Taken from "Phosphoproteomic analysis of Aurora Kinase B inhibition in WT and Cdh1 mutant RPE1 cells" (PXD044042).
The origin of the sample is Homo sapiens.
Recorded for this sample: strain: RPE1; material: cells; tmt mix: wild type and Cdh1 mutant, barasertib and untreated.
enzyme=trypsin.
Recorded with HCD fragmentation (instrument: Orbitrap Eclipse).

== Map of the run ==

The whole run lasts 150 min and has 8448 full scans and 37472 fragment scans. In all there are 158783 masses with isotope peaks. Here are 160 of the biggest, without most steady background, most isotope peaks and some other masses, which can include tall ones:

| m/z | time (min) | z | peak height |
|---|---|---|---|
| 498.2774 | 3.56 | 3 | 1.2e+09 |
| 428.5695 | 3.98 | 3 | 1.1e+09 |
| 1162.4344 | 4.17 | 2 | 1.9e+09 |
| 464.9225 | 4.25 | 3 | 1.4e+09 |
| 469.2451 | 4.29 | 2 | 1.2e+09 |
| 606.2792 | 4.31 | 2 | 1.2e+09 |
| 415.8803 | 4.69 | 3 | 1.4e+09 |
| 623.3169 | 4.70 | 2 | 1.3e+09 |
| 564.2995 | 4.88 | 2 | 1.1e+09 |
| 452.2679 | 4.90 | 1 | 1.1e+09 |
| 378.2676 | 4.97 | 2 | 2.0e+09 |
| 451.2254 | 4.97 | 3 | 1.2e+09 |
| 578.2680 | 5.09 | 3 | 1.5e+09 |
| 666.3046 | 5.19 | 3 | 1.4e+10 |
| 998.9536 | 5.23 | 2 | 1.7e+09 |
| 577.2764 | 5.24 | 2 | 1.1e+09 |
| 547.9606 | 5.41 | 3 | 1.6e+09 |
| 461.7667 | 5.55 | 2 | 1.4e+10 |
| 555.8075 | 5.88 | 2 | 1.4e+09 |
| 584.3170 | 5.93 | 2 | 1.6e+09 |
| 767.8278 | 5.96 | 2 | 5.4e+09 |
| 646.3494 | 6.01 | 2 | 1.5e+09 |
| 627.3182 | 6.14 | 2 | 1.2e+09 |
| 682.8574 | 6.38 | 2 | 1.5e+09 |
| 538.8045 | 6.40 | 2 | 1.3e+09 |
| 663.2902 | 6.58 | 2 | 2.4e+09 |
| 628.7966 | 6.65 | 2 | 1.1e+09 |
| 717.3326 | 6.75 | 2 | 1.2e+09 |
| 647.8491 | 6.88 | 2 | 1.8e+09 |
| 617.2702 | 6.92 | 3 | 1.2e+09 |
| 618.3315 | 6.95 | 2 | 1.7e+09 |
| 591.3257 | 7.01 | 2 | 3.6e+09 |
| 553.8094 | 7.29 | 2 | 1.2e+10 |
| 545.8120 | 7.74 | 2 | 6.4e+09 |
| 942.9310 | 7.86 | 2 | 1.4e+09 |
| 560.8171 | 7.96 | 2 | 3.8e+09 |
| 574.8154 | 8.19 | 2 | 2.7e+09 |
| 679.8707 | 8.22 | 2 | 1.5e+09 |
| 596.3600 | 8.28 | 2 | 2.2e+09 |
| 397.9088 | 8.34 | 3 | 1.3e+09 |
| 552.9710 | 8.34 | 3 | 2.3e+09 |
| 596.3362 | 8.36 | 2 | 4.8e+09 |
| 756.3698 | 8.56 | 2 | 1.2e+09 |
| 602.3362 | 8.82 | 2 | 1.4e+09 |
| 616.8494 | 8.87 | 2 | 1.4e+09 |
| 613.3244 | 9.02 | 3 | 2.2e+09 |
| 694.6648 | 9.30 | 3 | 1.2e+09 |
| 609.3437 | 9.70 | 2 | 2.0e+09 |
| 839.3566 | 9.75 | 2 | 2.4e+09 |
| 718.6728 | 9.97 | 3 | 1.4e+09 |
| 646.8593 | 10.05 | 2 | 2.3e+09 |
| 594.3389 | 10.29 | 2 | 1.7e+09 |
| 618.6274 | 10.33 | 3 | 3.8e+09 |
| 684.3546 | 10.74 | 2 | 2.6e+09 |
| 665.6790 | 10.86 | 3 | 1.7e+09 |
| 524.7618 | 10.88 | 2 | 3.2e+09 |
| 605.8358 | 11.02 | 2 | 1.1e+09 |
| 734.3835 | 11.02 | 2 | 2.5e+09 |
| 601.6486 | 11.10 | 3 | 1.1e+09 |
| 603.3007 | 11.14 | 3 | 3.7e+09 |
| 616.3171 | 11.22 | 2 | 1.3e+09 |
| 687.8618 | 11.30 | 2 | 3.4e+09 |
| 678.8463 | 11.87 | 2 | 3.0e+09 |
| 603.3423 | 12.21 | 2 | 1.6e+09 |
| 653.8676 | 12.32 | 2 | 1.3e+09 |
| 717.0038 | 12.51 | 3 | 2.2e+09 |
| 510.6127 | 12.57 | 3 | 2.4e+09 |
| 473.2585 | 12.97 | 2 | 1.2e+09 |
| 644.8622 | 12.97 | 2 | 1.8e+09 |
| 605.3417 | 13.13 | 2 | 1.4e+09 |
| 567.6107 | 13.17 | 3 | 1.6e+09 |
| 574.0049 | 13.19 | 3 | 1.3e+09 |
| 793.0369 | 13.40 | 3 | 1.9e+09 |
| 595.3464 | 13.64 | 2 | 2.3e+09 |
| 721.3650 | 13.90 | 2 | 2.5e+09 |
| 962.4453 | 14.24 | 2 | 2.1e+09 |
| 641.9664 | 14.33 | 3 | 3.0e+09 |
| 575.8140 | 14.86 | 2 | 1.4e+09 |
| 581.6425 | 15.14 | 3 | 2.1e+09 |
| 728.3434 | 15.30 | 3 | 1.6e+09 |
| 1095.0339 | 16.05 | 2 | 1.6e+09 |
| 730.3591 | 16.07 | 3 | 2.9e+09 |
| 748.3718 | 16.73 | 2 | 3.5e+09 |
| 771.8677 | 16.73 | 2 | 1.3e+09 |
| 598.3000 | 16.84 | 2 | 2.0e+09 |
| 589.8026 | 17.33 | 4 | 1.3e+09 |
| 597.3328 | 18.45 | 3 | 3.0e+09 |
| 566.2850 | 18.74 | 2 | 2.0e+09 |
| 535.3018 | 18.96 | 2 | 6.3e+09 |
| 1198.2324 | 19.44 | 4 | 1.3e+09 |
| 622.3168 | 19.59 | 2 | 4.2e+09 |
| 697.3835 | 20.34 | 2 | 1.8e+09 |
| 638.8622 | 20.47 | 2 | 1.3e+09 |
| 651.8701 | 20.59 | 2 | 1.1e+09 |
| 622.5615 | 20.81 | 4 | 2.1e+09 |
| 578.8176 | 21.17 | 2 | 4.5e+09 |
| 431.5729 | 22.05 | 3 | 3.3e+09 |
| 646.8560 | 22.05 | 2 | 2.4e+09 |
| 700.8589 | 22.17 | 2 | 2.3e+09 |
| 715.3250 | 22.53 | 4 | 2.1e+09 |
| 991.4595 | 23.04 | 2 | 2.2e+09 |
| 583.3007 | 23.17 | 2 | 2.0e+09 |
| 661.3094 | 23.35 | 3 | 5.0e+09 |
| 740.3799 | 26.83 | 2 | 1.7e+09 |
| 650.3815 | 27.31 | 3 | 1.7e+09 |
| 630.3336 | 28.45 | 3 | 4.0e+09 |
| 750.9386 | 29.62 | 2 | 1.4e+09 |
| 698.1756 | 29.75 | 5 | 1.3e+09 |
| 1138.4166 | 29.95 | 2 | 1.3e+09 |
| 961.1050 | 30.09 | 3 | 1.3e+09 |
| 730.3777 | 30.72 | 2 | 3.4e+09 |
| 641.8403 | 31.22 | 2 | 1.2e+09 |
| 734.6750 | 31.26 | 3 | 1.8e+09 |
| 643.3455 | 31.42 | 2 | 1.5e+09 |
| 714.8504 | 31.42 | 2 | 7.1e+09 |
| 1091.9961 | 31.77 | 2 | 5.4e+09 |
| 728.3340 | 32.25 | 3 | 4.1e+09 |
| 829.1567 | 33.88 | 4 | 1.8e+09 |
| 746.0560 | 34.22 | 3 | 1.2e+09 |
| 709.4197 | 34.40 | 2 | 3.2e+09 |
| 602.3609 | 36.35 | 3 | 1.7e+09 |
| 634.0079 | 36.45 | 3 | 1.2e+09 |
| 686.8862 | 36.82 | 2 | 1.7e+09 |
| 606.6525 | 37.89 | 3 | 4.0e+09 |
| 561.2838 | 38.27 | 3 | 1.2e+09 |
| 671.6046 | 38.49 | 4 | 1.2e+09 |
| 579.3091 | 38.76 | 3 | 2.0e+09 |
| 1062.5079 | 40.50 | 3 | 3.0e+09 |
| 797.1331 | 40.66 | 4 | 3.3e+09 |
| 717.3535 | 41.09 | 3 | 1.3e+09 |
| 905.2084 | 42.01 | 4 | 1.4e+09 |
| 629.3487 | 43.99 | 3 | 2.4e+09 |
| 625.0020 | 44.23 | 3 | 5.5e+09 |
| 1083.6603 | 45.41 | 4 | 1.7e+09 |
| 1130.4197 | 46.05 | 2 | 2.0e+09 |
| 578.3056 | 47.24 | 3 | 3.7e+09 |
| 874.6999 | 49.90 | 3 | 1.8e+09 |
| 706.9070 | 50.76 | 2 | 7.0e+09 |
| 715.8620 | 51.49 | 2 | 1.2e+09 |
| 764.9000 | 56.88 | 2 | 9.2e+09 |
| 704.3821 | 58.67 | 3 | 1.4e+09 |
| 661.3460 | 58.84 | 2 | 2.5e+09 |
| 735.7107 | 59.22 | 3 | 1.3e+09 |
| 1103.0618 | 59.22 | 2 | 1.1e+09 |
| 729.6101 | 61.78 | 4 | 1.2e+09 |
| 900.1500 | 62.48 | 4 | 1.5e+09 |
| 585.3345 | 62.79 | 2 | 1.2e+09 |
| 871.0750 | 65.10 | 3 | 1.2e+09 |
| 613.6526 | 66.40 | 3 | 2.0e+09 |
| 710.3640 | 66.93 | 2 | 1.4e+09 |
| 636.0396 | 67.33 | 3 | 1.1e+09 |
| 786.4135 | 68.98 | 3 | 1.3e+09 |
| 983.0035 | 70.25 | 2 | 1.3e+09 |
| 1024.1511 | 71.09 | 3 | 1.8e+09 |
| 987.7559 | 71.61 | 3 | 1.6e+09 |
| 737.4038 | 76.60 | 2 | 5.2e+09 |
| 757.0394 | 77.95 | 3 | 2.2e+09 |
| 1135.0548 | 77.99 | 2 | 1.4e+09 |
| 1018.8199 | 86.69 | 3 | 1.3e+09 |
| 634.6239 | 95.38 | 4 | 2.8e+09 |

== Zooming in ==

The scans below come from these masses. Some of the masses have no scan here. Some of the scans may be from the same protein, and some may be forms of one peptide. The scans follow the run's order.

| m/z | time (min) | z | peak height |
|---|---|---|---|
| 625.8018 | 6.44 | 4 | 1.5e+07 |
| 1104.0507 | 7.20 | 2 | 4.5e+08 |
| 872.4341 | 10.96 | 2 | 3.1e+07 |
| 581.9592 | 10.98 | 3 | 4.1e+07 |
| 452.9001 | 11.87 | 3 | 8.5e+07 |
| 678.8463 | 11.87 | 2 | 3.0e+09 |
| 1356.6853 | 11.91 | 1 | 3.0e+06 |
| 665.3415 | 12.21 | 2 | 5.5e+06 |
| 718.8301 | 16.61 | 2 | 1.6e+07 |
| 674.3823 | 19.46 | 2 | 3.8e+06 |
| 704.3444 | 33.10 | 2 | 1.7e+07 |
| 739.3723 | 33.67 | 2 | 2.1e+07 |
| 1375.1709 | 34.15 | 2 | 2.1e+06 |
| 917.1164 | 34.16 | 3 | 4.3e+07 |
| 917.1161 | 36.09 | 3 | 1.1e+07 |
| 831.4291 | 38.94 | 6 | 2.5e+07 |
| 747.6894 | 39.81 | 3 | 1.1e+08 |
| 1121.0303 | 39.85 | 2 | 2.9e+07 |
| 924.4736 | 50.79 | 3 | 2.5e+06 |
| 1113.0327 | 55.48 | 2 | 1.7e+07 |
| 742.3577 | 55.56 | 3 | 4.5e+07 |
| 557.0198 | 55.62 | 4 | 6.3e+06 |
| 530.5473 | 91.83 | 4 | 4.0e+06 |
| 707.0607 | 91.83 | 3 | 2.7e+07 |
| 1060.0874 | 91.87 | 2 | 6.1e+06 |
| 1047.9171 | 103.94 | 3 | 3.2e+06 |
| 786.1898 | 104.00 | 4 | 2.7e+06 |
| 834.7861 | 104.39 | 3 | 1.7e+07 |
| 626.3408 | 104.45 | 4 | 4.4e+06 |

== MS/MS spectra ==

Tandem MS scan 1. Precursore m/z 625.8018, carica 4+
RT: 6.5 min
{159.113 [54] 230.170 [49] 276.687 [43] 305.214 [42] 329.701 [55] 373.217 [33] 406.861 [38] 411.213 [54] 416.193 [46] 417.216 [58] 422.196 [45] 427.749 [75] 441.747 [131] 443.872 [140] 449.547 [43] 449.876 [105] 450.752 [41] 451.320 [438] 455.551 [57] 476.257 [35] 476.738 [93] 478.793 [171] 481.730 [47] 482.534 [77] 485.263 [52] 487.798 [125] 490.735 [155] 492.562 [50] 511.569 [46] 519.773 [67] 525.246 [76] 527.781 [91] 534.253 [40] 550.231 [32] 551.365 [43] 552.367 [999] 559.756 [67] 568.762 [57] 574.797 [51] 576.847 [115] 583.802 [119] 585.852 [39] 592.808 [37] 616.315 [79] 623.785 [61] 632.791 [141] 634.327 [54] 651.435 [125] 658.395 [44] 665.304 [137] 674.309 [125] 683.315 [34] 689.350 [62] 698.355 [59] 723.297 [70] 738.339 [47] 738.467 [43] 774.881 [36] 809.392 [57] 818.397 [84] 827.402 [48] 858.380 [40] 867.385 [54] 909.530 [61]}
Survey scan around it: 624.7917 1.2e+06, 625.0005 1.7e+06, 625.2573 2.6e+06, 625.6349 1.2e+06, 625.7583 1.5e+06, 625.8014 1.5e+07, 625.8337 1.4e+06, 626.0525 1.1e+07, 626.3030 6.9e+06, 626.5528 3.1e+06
Ions assigned: 451.320 = y1; 552.367 = y2; 276.687 = y2 2+; 651.435 = y3; 738.467 = y4; 909.530 = y7; 490.735 = b6 2+; 534.253 = b7 2+; 550.231 = b12 3+; 658.395 = b4-H3PO4; 329.701 = b4-H3PO4 2+; 373.217 = b5-H3PO4 2+; 441.747 = b6-H3PO4 2+; 481.730 = b6-H2O 2+; 485.263 = b7-H3PO4 2+; 525.246 = b7-H2O 2+; 568.762 = b8-H3PO4 2+; 632.791 = b9-H3PO4 2+; 683.315 = b10-H3PO4 2+; 723.297 = b10-H2O 2+; 305.214 = intact tag
Peptide call: (+304.21)-GRAS(+79.97)SHSS(+79.97)QTQGGGSVTK(+304.21)
Posterior probability: 80%
Alternatives: (+304.21)-GRAS(+79.97)SHS(+79.97)SQTQGGGSVTK(+304.21) (10%); (+304.21)-GRASS(+79.97)HSS(+79.97)QTQGGGSVTK(+304.21) (5%)
These differ only in where the modification sits.
Protein: Prelamin-A/C (LMNA, P02545)

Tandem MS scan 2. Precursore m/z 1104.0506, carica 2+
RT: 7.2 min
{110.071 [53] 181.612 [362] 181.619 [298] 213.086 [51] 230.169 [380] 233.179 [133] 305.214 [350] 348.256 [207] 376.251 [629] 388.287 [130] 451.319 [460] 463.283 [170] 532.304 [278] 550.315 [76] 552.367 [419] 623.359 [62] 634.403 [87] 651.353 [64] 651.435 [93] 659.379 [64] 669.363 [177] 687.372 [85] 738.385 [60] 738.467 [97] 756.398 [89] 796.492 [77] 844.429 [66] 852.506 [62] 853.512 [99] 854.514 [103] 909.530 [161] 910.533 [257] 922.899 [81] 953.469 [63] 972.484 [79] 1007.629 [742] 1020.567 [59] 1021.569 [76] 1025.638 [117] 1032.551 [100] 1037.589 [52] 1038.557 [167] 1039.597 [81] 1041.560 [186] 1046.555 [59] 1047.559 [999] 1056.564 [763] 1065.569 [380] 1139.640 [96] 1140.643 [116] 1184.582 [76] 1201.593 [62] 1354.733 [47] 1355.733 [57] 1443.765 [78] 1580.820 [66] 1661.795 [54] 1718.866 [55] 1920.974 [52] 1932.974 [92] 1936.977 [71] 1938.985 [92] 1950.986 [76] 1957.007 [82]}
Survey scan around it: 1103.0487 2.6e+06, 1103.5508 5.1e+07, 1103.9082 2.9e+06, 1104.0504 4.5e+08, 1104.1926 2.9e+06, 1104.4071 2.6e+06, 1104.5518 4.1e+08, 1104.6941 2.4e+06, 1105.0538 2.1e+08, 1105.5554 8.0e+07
Ions assigned: 451.319 = y1; 552.367 = y2; 651.435 = y3; 738.467 = y4; 852.506 = y6; 909.530 = y7; 1037.589 = y8; 376.251 = b1; 463.283 = b2; 550.315 = b3; 687.372 = b4; 634.403 = y3-NH3; 1020.567 = y8-NH3; 532.304 = b3-H2O; 669.363 = b4-H2O; 756.398 = b5-H3PO4; 348.256 = a1; 659.379 = a4; 110.071 = immonium H; 305.214 = intact tag; 1021.569 = y8-NH3 M+1
Peptide call: (+304.21)-ASSHS(+79.97)SQTQGGGSVTK(+304.21)
Posterior probability: 55%
Alternatives: (+304.21)-ASSHSS(+79.97)QTQGGGSVTK(+304.21) (30%); (+304.21)-ASSHSSQT(+79.97)QGGGSVTK(+304.21) (10%)
These differ only in where the modification sits.
Protein: Prelamin-A/C (LMNA, P02545)

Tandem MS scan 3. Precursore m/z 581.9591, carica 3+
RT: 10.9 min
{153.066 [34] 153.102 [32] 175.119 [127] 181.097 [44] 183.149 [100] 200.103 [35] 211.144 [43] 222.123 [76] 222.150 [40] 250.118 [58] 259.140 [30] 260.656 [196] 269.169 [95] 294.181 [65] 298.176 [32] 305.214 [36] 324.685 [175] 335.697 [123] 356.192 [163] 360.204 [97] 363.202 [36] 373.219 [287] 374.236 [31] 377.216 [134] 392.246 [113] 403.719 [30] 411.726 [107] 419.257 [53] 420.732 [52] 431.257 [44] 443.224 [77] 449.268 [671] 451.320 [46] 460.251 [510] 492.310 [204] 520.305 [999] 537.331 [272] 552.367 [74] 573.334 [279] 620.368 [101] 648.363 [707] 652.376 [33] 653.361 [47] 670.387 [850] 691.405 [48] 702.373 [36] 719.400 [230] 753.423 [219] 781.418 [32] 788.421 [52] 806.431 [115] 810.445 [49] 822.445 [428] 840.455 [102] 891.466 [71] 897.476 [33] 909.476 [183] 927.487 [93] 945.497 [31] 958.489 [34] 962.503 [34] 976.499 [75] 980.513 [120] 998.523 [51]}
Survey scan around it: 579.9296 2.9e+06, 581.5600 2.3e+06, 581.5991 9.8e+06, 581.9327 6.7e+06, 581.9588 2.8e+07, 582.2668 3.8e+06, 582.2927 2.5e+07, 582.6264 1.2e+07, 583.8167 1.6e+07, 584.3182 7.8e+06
Ions assigned: 175.119 = y1; 373.219 = y3; 460.251 = y4; 573.334 = y5; 670.387 = y6; 335.697 = y6 2+; 392.246 = b1; 449.268 = b2; 520.305 = b3; 648.363 = b4; 719.400 = b5; 806.431 = b6; 259.140 = y2-NH3; 356.192 = y3-NH3; 443.224 = y4-NH3; 652.376 = y6-H2O; 653.361 = y6-NH3; 753.423 = y7-H3PO4; 377.216 = y7-H3PO4 2+; 840.455 = y8-H3PO4; 420.732 = y8-H3PO4 2+; 927.487 = y9-H3PO4; 998.523 = y10-H3PO4; 431.257 = b2-H2O; 702.373 = b5-NH3; 788.421 = b6-H2O; 976.499 = b8-H3PO4; 492.310 = a3; 620.368 = a4; 691.405 = a5; 183.149 = internal PL-CO; 200.103 = internal AQ; 211.144 = internal PL; 298.176 = internal PLS; 305.214 = intact tag
Peptide call: (+304.21)-SGAQASST(+79.97)PLSPTR
Posterior probability: 98%
Protein: Prelamin-A/C (LMNA, P02545)

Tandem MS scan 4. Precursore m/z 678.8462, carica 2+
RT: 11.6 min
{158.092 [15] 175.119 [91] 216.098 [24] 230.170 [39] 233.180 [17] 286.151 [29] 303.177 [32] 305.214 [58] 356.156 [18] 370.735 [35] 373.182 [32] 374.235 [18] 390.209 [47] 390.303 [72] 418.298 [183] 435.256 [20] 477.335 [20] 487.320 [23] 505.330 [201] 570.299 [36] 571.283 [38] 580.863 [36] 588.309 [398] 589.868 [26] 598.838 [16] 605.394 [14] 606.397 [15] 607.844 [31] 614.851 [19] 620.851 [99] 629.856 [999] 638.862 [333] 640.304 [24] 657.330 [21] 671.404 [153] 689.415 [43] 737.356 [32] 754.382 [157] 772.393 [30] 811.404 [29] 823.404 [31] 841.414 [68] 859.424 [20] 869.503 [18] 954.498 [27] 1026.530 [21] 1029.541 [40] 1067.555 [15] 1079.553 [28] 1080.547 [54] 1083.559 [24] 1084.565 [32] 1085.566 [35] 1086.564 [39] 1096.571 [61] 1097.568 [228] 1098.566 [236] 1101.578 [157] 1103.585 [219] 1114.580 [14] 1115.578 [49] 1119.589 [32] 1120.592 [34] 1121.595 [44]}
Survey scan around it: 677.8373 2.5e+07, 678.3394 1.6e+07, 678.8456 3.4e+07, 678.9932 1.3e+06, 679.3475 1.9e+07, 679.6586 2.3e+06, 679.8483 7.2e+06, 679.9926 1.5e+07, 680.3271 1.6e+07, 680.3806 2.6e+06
Ions assigned: 175.119 = y1; 303.177 = y2; 390.209 = y3; 588.309 = y5; 418.298 = b1; 505.330 = b2; 158.092 = y1-NH3; 286.151 = y2-NH3; 373.182 = y3-NH3; 570.299 = y5-H2O; 571.283 = y5-NH3; 657.330 = y6-H3PO4; 754.382 = y7-H3PO4; 841.414 = y8-H3PO4; 487.320 = b2-H2O; 671.404 = b4-H3PO4; 869.503 = b6-H3PO4; 390.303 = a1; 477.335 = a2; 629.856 = precursor-H3PO4 2+; 216.098 = internal SQ; 305.214 = intact tag
Peptide call: (+304.21)-LSPS(+79.97)PTSQR
Posterior probability: 98%
Protein: Prelamin-A/C (LMNA, P02545)

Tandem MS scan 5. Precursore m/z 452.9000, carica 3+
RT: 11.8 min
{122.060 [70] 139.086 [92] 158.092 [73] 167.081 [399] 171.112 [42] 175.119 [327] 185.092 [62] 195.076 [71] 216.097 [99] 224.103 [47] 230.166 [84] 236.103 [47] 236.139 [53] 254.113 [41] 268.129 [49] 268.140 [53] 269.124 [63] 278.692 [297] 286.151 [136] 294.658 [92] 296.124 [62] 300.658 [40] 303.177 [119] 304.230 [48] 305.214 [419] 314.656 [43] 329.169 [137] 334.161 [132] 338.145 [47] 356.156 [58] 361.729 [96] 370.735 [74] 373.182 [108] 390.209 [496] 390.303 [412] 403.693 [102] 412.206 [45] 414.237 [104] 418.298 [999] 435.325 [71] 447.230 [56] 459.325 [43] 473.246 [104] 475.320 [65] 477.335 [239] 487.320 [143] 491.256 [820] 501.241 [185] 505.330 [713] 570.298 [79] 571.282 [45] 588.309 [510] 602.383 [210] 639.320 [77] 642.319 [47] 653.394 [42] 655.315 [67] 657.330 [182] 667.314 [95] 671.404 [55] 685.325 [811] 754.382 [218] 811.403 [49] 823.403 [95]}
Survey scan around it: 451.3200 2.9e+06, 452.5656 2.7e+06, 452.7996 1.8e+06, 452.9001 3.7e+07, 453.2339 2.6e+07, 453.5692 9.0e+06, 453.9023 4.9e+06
The same neutral mass as scan 4, at another charge and at about the same time. The peaks in common include scan 4's b1, b2, y1, y2, y3 and y5.
Ions assigned: 175.119 = y1; 303.177 = y2; 390.209 = y3; 491.256 = y4; 588.309 = y5; 294.658 = y5 2+; 418.298 = b1; 505.330 = b2; 602.383 = b3; 158.092 = y1-NH3; 286.151 = y2-NH3; 373.182 = y3-NH3; 473.246 = y4-H2O; 570.298 = y5-H2O; 571.282 = y5-NH3; 657.330 = y6-H3PO4; 329.169 = y6-H3PO4 2+; 754.382 = y7-H3PO4; 487.320 = b2-H2O; 671.404 = b4-H3PO4; 390.303 = a1; 477.335 = a2; 167.081 = internal SP-H2O; 185.092 = internal SP; 216.097 = internal SQ; 305.214 = intact tag
Peptide call: (+304.21)-LSPS(+79.97)PTSQR
Posterior probability: 99%
Protein: Prelamin-A/C (LMNA, P02545)

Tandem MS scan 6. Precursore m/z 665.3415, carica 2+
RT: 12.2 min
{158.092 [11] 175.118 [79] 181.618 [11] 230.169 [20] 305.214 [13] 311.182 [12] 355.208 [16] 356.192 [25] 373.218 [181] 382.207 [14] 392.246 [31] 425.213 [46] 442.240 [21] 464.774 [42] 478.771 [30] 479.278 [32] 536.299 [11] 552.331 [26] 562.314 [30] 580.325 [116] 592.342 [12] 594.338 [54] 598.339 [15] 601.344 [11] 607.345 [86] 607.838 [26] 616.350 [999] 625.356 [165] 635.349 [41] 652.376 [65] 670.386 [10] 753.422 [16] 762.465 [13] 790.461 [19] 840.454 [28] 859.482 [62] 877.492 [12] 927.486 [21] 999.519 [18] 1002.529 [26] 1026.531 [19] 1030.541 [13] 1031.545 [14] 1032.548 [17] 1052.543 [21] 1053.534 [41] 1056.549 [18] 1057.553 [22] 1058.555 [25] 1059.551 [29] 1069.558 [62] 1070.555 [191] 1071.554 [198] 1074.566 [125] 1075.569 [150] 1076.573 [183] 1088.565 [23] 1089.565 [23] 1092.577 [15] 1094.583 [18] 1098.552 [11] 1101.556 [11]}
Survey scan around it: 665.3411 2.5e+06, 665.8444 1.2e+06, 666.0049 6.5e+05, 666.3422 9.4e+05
Compared with scan 3, this peptide measures about 414.19 Da lighter. Recurring here: scan 3's b1, y1 and y3.
Ions assigned: 175.118 = y1; 373.218 = y3; 392.246 = b1; 479.278 = b2; 580.325 = b3; 790.461 = b5; 158.092 = y1-NH3; 355.208 = y3-H2O; 356.192 = y3-NH3; 442.240 = y4-H3PO4; 652.376 = y6-H3PO4; 753.422 = y7-H3PO4; 840.454 = y8-H3PO4; 562.314 = b3-H2O; 859.482 = b6-H3PO4; 552.331 = a3; 762.465 = a5; 616.350 = precursor-H3PO4 2+; 305.214 = intact tag
Peptide call: (+304.21)-SSTPLS(+79.97)PTR
Posterior probability: 99%
Protein: Prelamin-A/C (LMNA, P02545)

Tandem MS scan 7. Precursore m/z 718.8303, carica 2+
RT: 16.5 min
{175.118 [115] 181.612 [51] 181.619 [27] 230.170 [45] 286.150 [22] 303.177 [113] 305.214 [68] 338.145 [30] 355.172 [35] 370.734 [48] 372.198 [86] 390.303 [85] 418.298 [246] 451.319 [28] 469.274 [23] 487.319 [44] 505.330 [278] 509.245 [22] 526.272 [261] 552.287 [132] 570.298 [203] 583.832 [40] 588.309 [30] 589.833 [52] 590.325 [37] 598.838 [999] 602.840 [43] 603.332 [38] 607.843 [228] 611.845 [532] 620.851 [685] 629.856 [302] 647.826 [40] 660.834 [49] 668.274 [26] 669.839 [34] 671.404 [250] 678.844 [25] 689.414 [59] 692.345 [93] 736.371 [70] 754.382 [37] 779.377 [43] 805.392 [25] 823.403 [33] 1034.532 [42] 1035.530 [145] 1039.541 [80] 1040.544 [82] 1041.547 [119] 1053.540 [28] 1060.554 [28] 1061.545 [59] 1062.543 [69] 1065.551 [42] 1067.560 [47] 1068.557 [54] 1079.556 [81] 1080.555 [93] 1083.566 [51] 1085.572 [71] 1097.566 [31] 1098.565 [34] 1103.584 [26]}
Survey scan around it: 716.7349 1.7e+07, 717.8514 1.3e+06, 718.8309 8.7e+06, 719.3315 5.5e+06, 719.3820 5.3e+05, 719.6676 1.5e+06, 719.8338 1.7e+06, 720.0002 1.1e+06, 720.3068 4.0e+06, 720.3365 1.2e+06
Relative to scan 5, the neutral mass is about 79.97 Da heavier. The peaks in common include that scan's b1, b2, y1 and y2. Shifted by that mass: that scan's y5 to 668.274.
Ions assigned: 175.118 = y1; 303.177 = y2; 668.274 = y5; 418.298 = b1; 505.330 = b2; 286.150 = y2-NH3; 372.198 = y3-H3PO4; 570.298 = y5-H3PO4; 487.319 = b2-H2O; 671.404 = b4-H3PO4; 390.303 = a1; 669.839 = precursor-H3PO4 2+; 305.214 = intact tag
Peptide call: (+304.21)-LSPS(+79.97)PTS(+79.97)QR
Posterior probability: 80%
Alternatives: (+304.21)-LS(+79.97)PSPTS(+79.97)QR (15%)
These differ only in where the modification sits.
Protein: Prelamin-A/C (LMNA, P02545)

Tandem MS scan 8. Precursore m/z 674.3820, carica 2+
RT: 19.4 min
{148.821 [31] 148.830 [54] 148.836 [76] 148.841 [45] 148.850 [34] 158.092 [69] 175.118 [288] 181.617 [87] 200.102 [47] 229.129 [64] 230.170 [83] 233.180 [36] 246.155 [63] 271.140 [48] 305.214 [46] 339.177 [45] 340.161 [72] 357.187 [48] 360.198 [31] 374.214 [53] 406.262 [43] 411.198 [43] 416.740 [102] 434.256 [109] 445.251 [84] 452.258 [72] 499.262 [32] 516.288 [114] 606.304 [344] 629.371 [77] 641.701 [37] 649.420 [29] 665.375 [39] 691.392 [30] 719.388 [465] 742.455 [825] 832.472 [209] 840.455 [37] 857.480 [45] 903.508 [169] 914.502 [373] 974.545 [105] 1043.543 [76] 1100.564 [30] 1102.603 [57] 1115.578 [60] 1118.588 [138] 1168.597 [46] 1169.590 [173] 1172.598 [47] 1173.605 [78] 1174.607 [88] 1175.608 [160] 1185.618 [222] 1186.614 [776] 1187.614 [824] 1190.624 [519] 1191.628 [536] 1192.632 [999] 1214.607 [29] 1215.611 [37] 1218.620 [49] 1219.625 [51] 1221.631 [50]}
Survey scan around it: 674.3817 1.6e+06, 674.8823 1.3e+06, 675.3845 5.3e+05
Ions assigned: 175.118 = y1; 246.155 = y2; 374.214 = y3; 445.251 = y4; 516.288 = y5; 629.371 = y6; 742.455 = y7; 857.480 = y8; 914.502 = y9; 434.256 = b1; 606.304 = b3; 719.388 = b4; 832.472 = b5; 903.508 = b6; 974.545 = b7; 1102.603 = b8; 158.092 = y1-NH3; 229.129 = y2-NH3; 357.187 = y3-NH3; 499.262 = y5-NH3; 840.455 = y8-NH3; 406.262 = a1; 691.392 = a4; 665.375 = precursor-H2O 2+; 271.140 = internal AAQ; 305.214 = intact tag
Peptide call: (+304.21)-EGDLIAAQAR
Posterior probability: 99%
Protein: Prelamin-A/C (LMNA, P02545)

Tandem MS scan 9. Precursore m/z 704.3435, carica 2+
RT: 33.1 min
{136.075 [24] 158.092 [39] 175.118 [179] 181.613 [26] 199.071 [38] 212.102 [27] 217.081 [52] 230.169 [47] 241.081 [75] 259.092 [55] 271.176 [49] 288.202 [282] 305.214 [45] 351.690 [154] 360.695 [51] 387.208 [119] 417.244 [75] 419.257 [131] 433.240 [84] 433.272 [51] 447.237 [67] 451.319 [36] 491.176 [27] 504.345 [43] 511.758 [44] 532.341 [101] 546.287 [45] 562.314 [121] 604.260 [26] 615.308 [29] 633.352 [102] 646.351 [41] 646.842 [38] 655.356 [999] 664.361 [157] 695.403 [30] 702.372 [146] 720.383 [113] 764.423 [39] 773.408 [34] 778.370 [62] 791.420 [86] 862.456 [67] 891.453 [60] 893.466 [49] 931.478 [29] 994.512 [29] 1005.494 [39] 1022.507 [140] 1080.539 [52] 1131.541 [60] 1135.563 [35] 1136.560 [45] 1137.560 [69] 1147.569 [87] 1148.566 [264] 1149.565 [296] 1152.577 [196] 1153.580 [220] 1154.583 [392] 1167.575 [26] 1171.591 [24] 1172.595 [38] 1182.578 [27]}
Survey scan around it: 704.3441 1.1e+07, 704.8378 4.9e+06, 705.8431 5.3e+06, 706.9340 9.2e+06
Ions assigned: 175.118 = y1; 288.202 = y2; 417.244 = y3; 546.287 = y4; 419.257 = b1; 532.341 = b2; 695.403 = b3; 158.092 = y1-NH3; 271.176 = y2-NH3; 615.308 = y5-H3PO4; 778.370 = y6-H3PO4; 891.453 = y7-H3PO4; 764.423 = b4-H3PO4; 893.466 = b5-H3PO4; 1022.507 = b6-H3PO4; 504.345 = a2; 655.356 = precursor-H3PO4 2+; 136.075 = immonium Y; 305.214 = intact tag
Peptide call: (+304.21)-NIYS(+79.97)EELR
Posterior probability: 95%
Protein: Prelamin-A/C (LMNA, P02545)

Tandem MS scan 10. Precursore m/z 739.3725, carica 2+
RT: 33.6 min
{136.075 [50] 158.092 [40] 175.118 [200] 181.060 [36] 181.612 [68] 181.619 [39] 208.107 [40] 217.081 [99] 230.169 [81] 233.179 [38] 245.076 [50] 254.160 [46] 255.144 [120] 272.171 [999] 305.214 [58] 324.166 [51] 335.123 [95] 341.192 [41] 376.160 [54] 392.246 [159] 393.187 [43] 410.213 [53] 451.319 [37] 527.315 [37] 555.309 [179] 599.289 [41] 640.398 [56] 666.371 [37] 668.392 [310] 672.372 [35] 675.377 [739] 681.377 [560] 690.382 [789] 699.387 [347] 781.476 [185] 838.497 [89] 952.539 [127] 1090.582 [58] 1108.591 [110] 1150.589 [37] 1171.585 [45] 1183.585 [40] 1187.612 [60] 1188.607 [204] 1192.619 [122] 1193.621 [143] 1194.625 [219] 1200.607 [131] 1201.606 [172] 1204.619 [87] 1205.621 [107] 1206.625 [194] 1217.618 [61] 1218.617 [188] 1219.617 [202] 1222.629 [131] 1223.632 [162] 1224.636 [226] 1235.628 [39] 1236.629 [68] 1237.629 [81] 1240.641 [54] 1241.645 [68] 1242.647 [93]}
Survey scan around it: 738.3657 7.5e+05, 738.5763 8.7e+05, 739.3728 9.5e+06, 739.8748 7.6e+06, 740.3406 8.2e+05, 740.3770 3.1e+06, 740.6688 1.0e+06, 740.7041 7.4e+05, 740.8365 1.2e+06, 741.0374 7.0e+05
Ions assigned: 175.118 = y1; 272.171 = y2; 392.246 = b1; 555.309 = b2; 668.392 = b3; 781.476 = b4; 838.497 = b5; 952.539 = b6; 158.092 = y1-NH3; 254.160 = y2-H2O; 255.144 = y2-NH3; 341.192 = y3-H3PO4; 599.289 = y6-H3PO4; 1108.591 = b8-H3PO4; 527.315 = a2; 640.398 = a3; 690.382 = precursor-H3PO4 2+; 136.075 = immonium Y; 305.214 = intact tag
Peptide call: (+304.21)-SYLLGNSS(+79.97)PR
Posterior probability: 99%
Protein: Prelamin-A/C (LMNA, P02545)

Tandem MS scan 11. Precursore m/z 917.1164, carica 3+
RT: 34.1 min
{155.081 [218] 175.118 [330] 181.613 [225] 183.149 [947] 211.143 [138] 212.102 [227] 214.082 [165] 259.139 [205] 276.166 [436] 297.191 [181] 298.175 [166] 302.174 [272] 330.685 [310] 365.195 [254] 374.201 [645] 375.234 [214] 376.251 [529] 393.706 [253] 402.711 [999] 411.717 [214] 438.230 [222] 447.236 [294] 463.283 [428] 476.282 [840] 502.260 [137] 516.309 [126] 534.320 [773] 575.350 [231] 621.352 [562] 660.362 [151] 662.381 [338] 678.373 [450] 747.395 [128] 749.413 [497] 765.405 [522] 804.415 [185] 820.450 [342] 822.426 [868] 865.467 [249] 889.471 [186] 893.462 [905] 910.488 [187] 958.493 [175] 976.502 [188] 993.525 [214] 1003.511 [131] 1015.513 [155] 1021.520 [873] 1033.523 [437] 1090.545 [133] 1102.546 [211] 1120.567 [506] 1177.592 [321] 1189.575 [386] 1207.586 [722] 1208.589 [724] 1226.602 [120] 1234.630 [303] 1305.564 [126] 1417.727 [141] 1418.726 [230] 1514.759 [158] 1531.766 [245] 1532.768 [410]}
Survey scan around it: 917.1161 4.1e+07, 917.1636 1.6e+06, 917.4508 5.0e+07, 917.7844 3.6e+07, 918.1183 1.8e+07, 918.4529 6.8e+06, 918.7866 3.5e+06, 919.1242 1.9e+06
Ions assigned: 175.118 = y1; 276.166 = y2; 375.234 = y3; 476.282 = y4; 575.350 = y5; 662.381 = y6; 749.413 = y7; 820.450 = y8; 1305.564 = y13; 376.251 = b1; 463.283 = b2; 534.320 = b3; 621.352 = b4; 678.373 = b5; 765.405 = b6; 822.426 = b7; 893.462 = b8; 1021.520 = b9; 1234.630 = b12; 259.139 = y2-NH3; 889.471 = y9-H3PO4; 976.502 = y10-H3PO4; 1033.523 = y11-H3PO4; 1120.567 = y12-H3PO4; 1207.586 = y13-H3PO4; 1417.727 = y15-H3PO4; 1531.766 = y17-H3PO4; 516.309 = b3-H2O; 660.362 = b5-H2O; 747.395 = b6-H2O; 804.415 = b7-H2O; 1003.511 = b9-H2O; 865.467 = a8; 993.525 = a9; 155.081 = internal GP; 183.149 = internal PI-CO; 211.143 = internal PI; 212.102 = internal GGP; 298.175 = internal PIS; 1208.589 = y13-H3PO4 M+1; 1418.726 = y15-H3PO4 M+1; 1532.768 = y17-H3PO4 M+1
Peptide call: (+304.21)-ASASGSGAQVGGPISSGSS(+79.97)ASSVTVTR
Posterior probability: 90%
Alternatives: (+304.21)-ASASGSGAQVGGPISSGS(+79.97)SASSVTVTR (10%)
These differ only in where the modification sits.
Protein: Prelamin-A/C (LMNA, P02545)

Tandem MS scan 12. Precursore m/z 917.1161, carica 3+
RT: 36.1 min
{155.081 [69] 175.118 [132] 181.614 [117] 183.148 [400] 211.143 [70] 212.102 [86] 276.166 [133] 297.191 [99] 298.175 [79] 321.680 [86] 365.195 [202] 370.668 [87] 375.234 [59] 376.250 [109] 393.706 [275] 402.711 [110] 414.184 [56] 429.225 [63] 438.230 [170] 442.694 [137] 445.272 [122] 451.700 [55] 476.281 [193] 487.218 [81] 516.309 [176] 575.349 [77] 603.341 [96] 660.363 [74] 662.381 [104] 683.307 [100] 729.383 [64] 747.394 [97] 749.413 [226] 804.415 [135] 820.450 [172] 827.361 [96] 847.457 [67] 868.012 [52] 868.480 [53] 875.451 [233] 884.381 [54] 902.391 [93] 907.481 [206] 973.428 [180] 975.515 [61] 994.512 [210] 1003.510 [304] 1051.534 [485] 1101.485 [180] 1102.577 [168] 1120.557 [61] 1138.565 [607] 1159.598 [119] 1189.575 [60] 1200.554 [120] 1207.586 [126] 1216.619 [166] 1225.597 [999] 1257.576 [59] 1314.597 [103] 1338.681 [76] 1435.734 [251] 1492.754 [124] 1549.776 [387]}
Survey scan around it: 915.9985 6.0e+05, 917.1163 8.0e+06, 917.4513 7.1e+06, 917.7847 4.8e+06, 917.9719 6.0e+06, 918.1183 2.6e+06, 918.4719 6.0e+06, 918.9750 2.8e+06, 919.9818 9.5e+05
The same precursor as scan 11, but 2 min later. A modification may sit on another residue here, which would move the fragments between the two sites. The peaks in common include that scan's y1, y2, y3, y4, y5, y6, y7 and y8.
Ions assigned: 175.118 = y1; 276.166 = y2; 375.234 = y3; 476.281 = y4; 575.349 = y5; 662.381 = y6; 749.413 = y7; 820.450 = y8; 907.481 = y9; 994.512 = y10; 1051.534 = y11; 1138.565 = y12; 1225.597 = y13; 1338.681 = y14; 1435.734 = y15; 1492.754 = y16; 1549.776 = y17; 376.250 = b1; 902.391 = b7; 973.428 = b8; 1101.485 = b9; 1200.554 = b10; 1257.576 = b11; 1314.597 = b12; 1120.557 = y12-H2O; 1207.586 = y13-H2O; 445.272 = b2-H3PO4; 516.309 = b3-H3PO4; 603.341 = b4-H3PO4; 683.307 = b4-H2O; 660.363 = b5-H3PO4; 747.394 = b6-H3PO4; 827.361 = b6-H2O; 804.415 = b7-H3PO4; 884.381 = b7-H2O; 875.451 = b8-H3PO4; 1003.510 = b9-H3PO4; 1102.577 = b10-H3PO4; 1159.598 = b11-H3PO4; 1216.619 = b12-H3PO4; 155.081 = internal GP; 183.148 = internal PI-CO; 211.143 = internal PI; 212.102 = internal GGP; 298.175 = internal PIS
Peptide call: (+304.21)-AS(+79.97)ASGSGAQVGGPISSGSSASSVTVTR
Posterior probability: 98%
Protein: Prelamin-A/C (LMNA, P02545)

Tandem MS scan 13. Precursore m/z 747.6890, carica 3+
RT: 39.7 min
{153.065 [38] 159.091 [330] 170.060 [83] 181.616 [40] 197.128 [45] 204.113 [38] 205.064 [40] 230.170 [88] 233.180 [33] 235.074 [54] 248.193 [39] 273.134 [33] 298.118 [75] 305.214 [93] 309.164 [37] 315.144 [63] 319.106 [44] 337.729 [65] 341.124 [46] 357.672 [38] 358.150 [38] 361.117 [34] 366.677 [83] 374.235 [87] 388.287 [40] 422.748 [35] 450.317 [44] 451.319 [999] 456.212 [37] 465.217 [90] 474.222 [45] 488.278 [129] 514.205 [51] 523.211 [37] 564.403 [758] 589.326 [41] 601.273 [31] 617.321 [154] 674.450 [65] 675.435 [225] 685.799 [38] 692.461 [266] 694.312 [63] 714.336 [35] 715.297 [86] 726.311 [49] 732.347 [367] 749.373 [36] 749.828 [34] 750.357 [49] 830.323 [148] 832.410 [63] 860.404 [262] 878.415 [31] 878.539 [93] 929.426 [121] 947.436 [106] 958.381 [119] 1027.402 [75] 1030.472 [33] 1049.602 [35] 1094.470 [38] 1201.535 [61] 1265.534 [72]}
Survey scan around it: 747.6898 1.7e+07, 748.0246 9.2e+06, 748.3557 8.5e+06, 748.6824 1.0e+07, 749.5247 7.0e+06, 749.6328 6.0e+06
Ions assigned: 451.319 = y1; 564.403 = y2; 692.461 = y3; 878.539 = y4; 1049.602 = y6; 715.297 = b3; 830.323 = b4; 958.381 = b5; 674.450 = y3-H2O; 675.435 = y3-NH3; 488.278 = b2-H3PO4; 617.321 = b3-H3PO4; 732.347 = b4-H3PO4; 860.404 = b5-H3PO4; 947.436 = b6-H3PO4; 1027.402 = b6-H2O; 1094.470 = b7-H3PO4; 1265.534 = b9-H3PO4; 205.064 = internal M(+15.99)G; 235.074 = internal SM(+15.99); 315.144 = internal WQ; 319.106 = internal M(+15.99)GN; 358.150 = internal GNW; 159.091 = immonium W; 305.214 = intact tag
Peptide call: (+304.21)-S(+79.97)NEDQSM(+15.99)GNWQIK(+304.21)
Posterior probability: 99%
Protein: Prelamin-A/C (LMNA, P02545)

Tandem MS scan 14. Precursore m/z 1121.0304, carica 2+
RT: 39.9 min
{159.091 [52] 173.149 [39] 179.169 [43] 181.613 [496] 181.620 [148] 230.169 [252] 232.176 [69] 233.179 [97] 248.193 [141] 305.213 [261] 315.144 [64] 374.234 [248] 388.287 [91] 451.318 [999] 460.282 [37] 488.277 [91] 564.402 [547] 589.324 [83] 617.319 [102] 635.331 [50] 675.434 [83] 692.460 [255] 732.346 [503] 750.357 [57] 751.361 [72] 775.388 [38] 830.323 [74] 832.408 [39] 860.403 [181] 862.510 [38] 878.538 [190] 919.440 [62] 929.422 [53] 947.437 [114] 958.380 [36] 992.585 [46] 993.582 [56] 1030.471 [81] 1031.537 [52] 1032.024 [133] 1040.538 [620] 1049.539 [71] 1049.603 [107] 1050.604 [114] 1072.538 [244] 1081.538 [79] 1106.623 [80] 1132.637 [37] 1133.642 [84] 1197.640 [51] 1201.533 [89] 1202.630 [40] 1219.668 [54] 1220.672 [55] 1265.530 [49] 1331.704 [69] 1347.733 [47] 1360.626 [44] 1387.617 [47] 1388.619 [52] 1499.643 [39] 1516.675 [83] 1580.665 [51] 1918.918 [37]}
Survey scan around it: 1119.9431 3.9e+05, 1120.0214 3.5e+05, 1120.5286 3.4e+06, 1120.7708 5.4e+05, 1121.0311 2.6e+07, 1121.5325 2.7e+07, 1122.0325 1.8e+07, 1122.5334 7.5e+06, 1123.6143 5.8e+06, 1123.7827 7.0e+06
The same neutral mass as scan 13, in a different charge state and at about the same time. Shared peaks include scan 13's b4, b5, y1, y2, y3, y4 and y6.
Ions assigned: 451.318 = y1; 564.402 = y2; 692.460 = y3; 878.538 = y4; 992.585 = y5; 1049.603 = y6; 830.323 = b4; 958.380 = b5; 675.434 = y3-NH3; 1132.637 = y7-CH4SO; 1219.668 = y8-CH4SO; 1347.733 = y9-CH4SO; 488.277 = b2-H3PO4; 617.319 = b3-H3PO4; 732.346 = b4-H3PO4; 860.403 = b5-H3PO4; 947.437 = b6-H3PO4; 1265.530 = b9-H3PO4; 315.144 = internal WQ; 159.091 = immonium W; 305.213 = intact tag; 993.582 = y5 M+1; 1050.604 = y6 M+1; 1220.672 = y8-CH4SO M+1
Peptide call: (+304.21)-S(+79.97)NEDQSM(+15.99)GNWQIK(+304.21)
Posterior probability: 99%
Protein: Prelamin-A/C (LMNA, P02545)

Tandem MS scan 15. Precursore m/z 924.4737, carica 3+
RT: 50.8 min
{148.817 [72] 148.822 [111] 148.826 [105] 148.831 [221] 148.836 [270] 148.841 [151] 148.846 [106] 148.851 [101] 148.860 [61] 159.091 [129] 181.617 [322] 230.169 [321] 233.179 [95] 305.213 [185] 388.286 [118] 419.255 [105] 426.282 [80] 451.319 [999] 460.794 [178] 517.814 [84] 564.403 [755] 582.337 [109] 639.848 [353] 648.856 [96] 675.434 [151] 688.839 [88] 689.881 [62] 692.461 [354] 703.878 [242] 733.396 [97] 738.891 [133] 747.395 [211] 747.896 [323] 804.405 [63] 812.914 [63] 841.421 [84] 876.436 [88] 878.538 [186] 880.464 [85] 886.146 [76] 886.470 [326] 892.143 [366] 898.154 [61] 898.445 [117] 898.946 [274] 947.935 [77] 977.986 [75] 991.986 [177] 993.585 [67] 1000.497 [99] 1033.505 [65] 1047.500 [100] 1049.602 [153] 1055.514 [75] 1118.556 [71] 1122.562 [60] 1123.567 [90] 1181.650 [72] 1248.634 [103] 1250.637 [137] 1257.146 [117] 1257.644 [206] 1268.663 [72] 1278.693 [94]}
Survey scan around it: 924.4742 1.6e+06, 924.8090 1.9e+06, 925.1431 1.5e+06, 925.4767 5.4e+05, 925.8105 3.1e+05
Against scan 14, the neutral mass is about 530.35 Da heavier. The peaks in common include scan 14's y1, y2, y3, y4 and y6.
Ions assigned: 451.319 = y1; 564.403 = y2; 692.461 = y3; 878.538 = y4; 1049.602 = y6; 419.255 = b1; 426.282 = b2 2+; 688.839 = b6 2+; 675.434 = y3-NH3; 460.794 = b3-H3PO4 2+; 517.814 = b4-H3PO4 2+; 582.337 = b5-H3PO4 2+; 1278.693 = b6-H3PO4; 639.848 = b6-H3PO4 2+; 703.878 = b7-H3PO4 2+; 747.395 = b8-H3PO4 2+; 812.914 = b9-H3PO4 2+; 841.421 = b10-H3PO4 2+; 898.445 = b11-H3PO4 2+; 1055.514 = b13-H3PO4 2+; 159.091 = immonium W; 305.213 = intact tag; 747.896 = b8-H3PO4 2+ M+1
Peptide call: (+304.21)-NK(+304.21)S(+79.97)NEDQSMGNWQIK(+304.21)
Posterior probability: 99%
Protein: Prelamin-A/C (LMNA, P02545)

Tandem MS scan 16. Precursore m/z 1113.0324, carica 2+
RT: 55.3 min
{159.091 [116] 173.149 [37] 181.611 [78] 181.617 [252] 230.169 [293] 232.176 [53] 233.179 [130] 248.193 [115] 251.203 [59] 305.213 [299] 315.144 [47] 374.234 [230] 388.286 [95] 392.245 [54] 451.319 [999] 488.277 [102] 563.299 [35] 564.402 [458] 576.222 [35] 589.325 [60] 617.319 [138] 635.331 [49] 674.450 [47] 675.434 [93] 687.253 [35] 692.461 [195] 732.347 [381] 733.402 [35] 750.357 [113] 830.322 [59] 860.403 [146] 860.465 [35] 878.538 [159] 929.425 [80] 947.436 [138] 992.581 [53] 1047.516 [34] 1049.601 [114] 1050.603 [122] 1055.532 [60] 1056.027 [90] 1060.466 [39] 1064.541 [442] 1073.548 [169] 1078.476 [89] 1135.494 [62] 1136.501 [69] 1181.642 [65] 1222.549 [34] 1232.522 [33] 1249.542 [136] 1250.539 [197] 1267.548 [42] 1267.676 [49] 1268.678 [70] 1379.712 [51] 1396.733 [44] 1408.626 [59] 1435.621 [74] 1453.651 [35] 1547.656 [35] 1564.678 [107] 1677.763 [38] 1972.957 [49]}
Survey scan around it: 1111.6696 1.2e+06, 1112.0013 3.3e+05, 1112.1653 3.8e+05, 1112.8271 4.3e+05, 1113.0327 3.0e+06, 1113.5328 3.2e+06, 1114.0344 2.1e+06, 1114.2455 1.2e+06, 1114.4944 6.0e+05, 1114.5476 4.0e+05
Compared with scan 13, this peptide measures about 15.99 Da lighter. Shared peaks include that scan's b4, y1, y2, y3, y4 and y6.
Ions assigned: 451.319 = y1; 564.402 = y2; 692.461 = y3; 878.538 = y4; 992.581 = y5; 1049.601 = y6; 1267.676 = y8; 830.322 = b4; 674.450 = y3-H2O; 675.434 = y3-NH3; 488.277 = b2-H3PO4; 617.319 = b3-H3PO4; 732.347 = b4-H3PO4; 860.403 = b5-H3PO4; 947.436 = b6-H3PO4; 1078.476 = b7-H3PO4; 1135.494 = b8-H3PO4; 1249.542 = b9-H3PO4; 1435.621 = b10-H3PO4; 315.144 = internal WQ; 159.091 = immonium W; 305.213 = intact tag; 1050.603 = y6 M+1; 1136.501 = b8-H3PO4 M+1; 1250.539 = b9-H3PO4 M+1; 1268.678 = y8 M+1
Peptide call: (+304.21)-S(+79.97)NEDQSMGNWQIK(+304.21)
Posterior probability: 99%
Protein: Prelamin-A/C (LMNA, P02545)

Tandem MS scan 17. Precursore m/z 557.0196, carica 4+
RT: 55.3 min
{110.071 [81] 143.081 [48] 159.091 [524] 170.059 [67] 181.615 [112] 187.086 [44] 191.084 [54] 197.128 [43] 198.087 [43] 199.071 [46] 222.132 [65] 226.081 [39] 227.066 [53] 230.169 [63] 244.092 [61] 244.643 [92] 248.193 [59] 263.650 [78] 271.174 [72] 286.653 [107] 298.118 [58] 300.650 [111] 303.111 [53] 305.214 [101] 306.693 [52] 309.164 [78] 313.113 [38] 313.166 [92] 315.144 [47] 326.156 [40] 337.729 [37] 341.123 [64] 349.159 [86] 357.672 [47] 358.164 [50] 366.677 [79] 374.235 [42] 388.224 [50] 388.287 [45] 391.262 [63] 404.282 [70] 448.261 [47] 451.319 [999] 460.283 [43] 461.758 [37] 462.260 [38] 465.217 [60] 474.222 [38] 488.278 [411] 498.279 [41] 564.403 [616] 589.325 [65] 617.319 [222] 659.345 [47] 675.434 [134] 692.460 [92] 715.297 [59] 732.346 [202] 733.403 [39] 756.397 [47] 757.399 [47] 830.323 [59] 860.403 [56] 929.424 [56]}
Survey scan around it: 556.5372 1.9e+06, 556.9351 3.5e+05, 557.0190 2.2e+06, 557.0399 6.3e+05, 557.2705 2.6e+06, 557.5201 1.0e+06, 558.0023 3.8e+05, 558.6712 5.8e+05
The same neutral mass as scan 16, at another charge and at about the same time. The peaks in common include scan 16's b4, y1, y2 and y3.
Ions assigned: 451.319 = y1; 564.403 = y2; 692.460 = y3; 715.297 = b3; 830.323 = b4; 675.434 = y3-NH3; 488.278 = b2-H3PO4; 617.319 = b3-H3PO4; 732.346 = b4-H3PO4; 860.403 = b5-H3PO4; 226.081 = internal NE-H2O; 244.092 = internal NE; 303.111 = internal MGN; 315.144 = internal WQ; 159.091 = immonium W; 305.214 = intact tag
Peptide call: (+304.21)-S(+79.97)NEDQSMGNWQIK(+304.21)
Posterior probability: 99%
Protein: Prelamin-A/C (LMNA, P02545)

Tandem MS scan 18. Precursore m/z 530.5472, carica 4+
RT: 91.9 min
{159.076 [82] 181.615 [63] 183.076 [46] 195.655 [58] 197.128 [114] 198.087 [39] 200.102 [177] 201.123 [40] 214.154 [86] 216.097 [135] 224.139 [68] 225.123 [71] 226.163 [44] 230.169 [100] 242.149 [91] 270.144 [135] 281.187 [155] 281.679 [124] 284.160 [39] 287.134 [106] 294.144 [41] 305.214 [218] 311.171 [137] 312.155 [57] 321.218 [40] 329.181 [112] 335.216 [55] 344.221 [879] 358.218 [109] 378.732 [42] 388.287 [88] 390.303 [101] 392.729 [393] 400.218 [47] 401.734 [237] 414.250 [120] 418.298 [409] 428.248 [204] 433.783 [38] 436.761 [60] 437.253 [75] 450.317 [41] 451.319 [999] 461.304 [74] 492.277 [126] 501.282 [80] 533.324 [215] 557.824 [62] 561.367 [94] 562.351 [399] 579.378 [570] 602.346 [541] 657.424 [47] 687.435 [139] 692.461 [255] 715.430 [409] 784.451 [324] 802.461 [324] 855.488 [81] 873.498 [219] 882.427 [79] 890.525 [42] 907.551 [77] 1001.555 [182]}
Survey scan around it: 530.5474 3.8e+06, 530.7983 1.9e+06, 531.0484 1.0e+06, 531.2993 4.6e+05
Ions assigned: 451.319 = y1; 226.163 = y1 2+; 579.378 = y2; 692.461 = y3; 907.551 = y5; 418.298 = b1; 533.324 = b2; 561.367 = y2-H2O; 562.351 = y2-NH3; 281.679 = y2-NH3 2+; 890.525 = y5-NH3; 602.346 = b3-H3PO4; 715.430 = b4-H3PO4; 802.461 = b5-H3PO4; 882.427 = b5-H2O; 873.498 = b6-H3PO4; 1001.555 = b7-H3PO4; 390.303 = a1; 159.076 = internal SA; 198.087 = internal SQ-H2O; 200.102 = internal AQ; 201.123 = internal LS; 214.154 = internal QL-CO; 216.097 = internal SQ; 242.149 = internal QL; 287.134 = internal SAQ; 311.171 = internal QLS-H2O; 329.181 = internal QLS; 400.218 = internal LSAQ; 305.214 = intact tag
Peptide call: (+304.21)-IDS(+79.97)LSAQLSQLQK(+304.21)
Posterior probability: 99%
Protein: Prelamin-A/C (LMNA, P02545)

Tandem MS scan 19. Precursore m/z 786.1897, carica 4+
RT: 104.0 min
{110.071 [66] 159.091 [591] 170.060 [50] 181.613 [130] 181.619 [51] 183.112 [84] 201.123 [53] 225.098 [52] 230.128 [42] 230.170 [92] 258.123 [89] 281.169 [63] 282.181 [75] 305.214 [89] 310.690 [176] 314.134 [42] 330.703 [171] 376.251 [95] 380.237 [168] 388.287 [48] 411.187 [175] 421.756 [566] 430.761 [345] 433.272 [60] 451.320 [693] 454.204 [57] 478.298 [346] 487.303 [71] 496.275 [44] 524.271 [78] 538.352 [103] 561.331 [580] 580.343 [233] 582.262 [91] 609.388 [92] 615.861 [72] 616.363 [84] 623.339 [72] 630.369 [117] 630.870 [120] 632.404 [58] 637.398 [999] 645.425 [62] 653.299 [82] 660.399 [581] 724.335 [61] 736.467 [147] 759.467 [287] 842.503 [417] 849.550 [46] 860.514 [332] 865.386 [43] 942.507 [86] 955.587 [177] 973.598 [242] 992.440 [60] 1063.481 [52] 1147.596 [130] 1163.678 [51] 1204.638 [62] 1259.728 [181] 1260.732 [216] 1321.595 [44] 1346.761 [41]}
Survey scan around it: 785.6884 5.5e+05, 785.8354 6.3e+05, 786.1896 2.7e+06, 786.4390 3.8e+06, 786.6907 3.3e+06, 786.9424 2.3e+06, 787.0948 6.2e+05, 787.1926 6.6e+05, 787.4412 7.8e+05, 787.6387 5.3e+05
Ions assigned: 451.320 = y1; 637.398 = y2; 736.467 = y3; 849.550 = y4; 1259.728 = y8; 630.369 = y8 2+; 1346.761 = y9; 376.251 = b1; 433.272 = b2; 561.331 = b3; 660.399 = b4; 759.467 = b5; 860.514 = b6; 973.598 = b7; 310.690 = y2-NH3 2+; 842.503 = b6-H2O; 955.587 = b7-H2O; 632.404 = a4; 183.112 = internal VT-H2O; 201.123 = internal VT; 225.098 = internal HS; 230.128 = internal WA-CO; 258.123 = internal WA; 314.134 = internal PTD; 411.187 = internal PPTD; 524.271 = internal PPTDL; 623.339 = internal PPTDLV; 110.071 = immonium H; 159.091 = immonium W; 305.214 = intact tag; 630.870 = y8 2+ M+1; 1260.732 = y8 M+1
Peptide call: (+304.21)-AGQVVTIWAAGAGATHSPPTDLVWK(+304.21)
Posterior probability: 99%
Protein: Prelamin-A/C (LMNA, P02545)

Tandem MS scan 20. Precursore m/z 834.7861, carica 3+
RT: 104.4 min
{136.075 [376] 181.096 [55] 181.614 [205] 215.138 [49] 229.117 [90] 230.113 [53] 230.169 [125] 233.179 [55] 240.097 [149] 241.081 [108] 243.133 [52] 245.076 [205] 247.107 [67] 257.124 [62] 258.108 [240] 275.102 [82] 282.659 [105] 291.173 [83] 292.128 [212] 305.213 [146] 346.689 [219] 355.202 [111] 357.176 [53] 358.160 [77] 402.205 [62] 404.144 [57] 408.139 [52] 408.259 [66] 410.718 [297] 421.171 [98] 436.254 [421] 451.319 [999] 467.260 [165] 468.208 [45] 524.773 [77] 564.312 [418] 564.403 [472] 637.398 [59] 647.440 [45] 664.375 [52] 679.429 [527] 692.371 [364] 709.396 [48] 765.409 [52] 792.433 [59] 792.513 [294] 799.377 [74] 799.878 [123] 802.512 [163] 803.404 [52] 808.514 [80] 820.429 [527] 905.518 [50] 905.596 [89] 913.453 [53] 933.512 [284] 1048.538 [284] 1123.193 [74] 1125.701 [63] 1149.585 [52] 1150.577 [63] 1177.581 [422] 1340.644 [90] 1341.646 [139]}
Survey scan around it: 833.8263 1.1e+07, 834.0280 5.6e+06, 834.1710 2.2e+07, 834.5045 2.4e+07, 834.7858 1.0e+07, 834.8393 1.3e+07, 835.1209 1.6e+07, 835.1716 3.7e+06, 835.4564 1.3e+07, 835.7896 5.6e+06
Ions assigned: 451.319 = y1; 564.403 = y2; 679.429 = y3; 792.513 = y4; 905.596 = y5; 436.254 = b1; 564.312 = b2; 692.371 = b3; 820.429 = b4; 933.512 = b5; 1048.538 = b6; 1177.581 = b7; 1340.644 = b8; 803.404 = b4-NH3; 408.259 = a1; 664.375 = a3; 792.433 = a4; 905.518 = a5; 1149.585 = a7; 215.138 = internal EL-CO; 229.117 = internal LD; 230.113 = internal QE-CO; 240.097 = internal QE-H2O; 243.133 = internal EL; 245.076 = internal DE; 257.124 = internal QQ; 258.108 = internal QE; 292.128 = internal YQ; 357.176 = internal QLD; 358.160 = internal LDE; 408.139 = internal DEY; 421.171 = internal EYQ; 136.075 = immonium Y; 305.213 = intact tag; 1341.646 = b8 M+1
Peptide call: (+304.21)-MQQQLDEYQELLDIK(+304.21)
Posterior probability: 99%
Protein: Prelamin-A/C (LMNA, P02545)

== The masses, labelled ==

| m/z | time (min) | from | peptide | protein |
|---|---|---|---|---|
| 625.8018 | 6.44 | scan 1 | (+304.21)-GRAS(+79.97)SHSS(+79.97)QTQGGGSVTK(+304.21) (site uncertain) | LMNA |
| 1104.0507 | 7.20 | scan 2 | (+304.21)-ASSHS(+79.97)SQTQGGGSVTK(+304.21) (site uncertain) | LMNA |
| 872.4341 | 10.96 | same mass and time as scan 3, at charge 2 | (+304.21)-SGAQASST(+79.97)PLSPTR | LMNA |
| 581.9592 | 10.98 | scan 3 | (+304.21)-SGAQASST(+79.97)PLSPTR | LMNA |
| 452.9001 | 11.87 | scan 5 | (+304.21)-LSPS(+79.97)PTSQR | LMNA |
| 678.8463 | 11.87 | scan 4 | (+304.21)-LSPS(+79.97)PTSQR | LMNA |
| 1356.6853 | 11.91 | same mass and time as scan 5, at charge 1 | (+304.21)-LSPS(+79.97)PTSQR | LMNA |
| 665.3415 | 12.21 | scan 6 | (+304.21)-SSTPLS(+79.97)PTR | LMNA |
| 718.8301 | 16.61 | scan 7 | (+304.21)-LSPS(+79.97)PTS(+79.97)QR (site uncertain) | LMNA |
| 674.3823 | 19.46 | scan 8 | (+304.21)-EGDLIAAQAR | LMNA |
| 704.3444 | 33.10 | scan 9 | (+304.21)-NIYS(+79.97)EELR | LMNA |
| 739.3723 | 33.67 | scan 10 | (+304.21)-SYLLGNSS(+79.97)PR | LMNA |
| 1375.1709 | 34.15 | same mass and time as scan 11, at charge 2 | (+304.21)-ASASGSGAQVGGPISSGSS(+79.97)ASSVTVTR (site uncertain) | LMNA |
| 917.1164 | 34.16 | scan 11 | (+304.21)-ASASGSGAQVGGPISSGSS(+79.97)ASSVTVTR (site uncertain) | LMNA |
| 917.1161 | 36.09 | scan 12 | (+304.21)-AS(+79.97)ASGSGAQVGGPISSGSSASSVTVTR | LMNA |
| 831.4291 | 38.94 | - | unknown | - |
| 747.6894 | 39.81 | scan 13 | (+304.21)-S(+79.97)NEDQSM(+15.99)GNWQIK(+304.21) | LMNA |
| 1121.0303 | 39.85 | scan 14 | (+304.21)-S(+79.97)NEDQSM(+15.99)GNWQIK(+304.21) | LMNA |
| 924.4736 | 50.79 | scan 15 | (+304.21)-NK(+304.21)S(+79.97)NEDQSMGNWQIK(+304.21) | LMNA |
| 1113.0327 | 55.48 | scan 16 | (+304.21)-S(+79.97)NEDQSMGNWQIK(+304.21) | LMNA |
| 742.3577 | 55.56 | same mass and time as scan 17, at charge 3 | (+304.21)-S(+79.97)NEDQSMGNWQIK(+304.21) | LMNA |
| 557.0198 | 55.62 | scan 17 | (+304.21)-S(+79.97)NEDQSMGNWQIK(+304.21) | LMNA |
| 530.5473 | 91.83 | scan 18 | (+304.21)-IDS(+79.97)LSAQLSQLQK(+304.21) | LMNA |
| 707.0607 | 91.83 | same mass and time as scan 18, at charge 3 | (+304.21)-IDS(+79.97)LSAQLSQLQK(+304.21) | LMNA |
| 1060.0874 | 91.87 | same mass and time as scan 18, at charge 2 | (+304.21)-IDS(+79.97)LSAQLSQLQK(+304.21) | LMNA |
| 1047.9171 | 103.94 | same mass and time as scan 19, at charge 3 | (+304.21)-AGQVVTIWAAGAGATHSPPTDLVWK(+304.21) | LMNA |
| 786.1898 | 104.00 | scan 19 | (+304.21)-AGQVVTIWAAGAGATHSPPTDLVWK(+304.21) | LMNA |
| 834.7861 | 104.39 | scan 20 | (+304.21)-MQQQLDEYQELLDIK(+304.21) | LMNA |
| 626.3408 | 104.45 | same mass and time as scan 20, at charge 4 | (+304.21)-MQQQLDEYQELLDIK(+304.21) | LMNA |

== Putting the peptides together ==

- Scans 1, 2, 3, 4, 5, 6, 7, 8, 9, 10, 11, 12, 13, 14, 15, 16, 17, 18, 19 and 20: 14 peptides of Prelamin-A/C (LMNA, P02545). These scans cover residues 12-25, 124-133, 209-216, 299-311, 352-366, 389-397, 400-417, 456-470, 491-515, 598-624 and 645-654 of its 664 residues.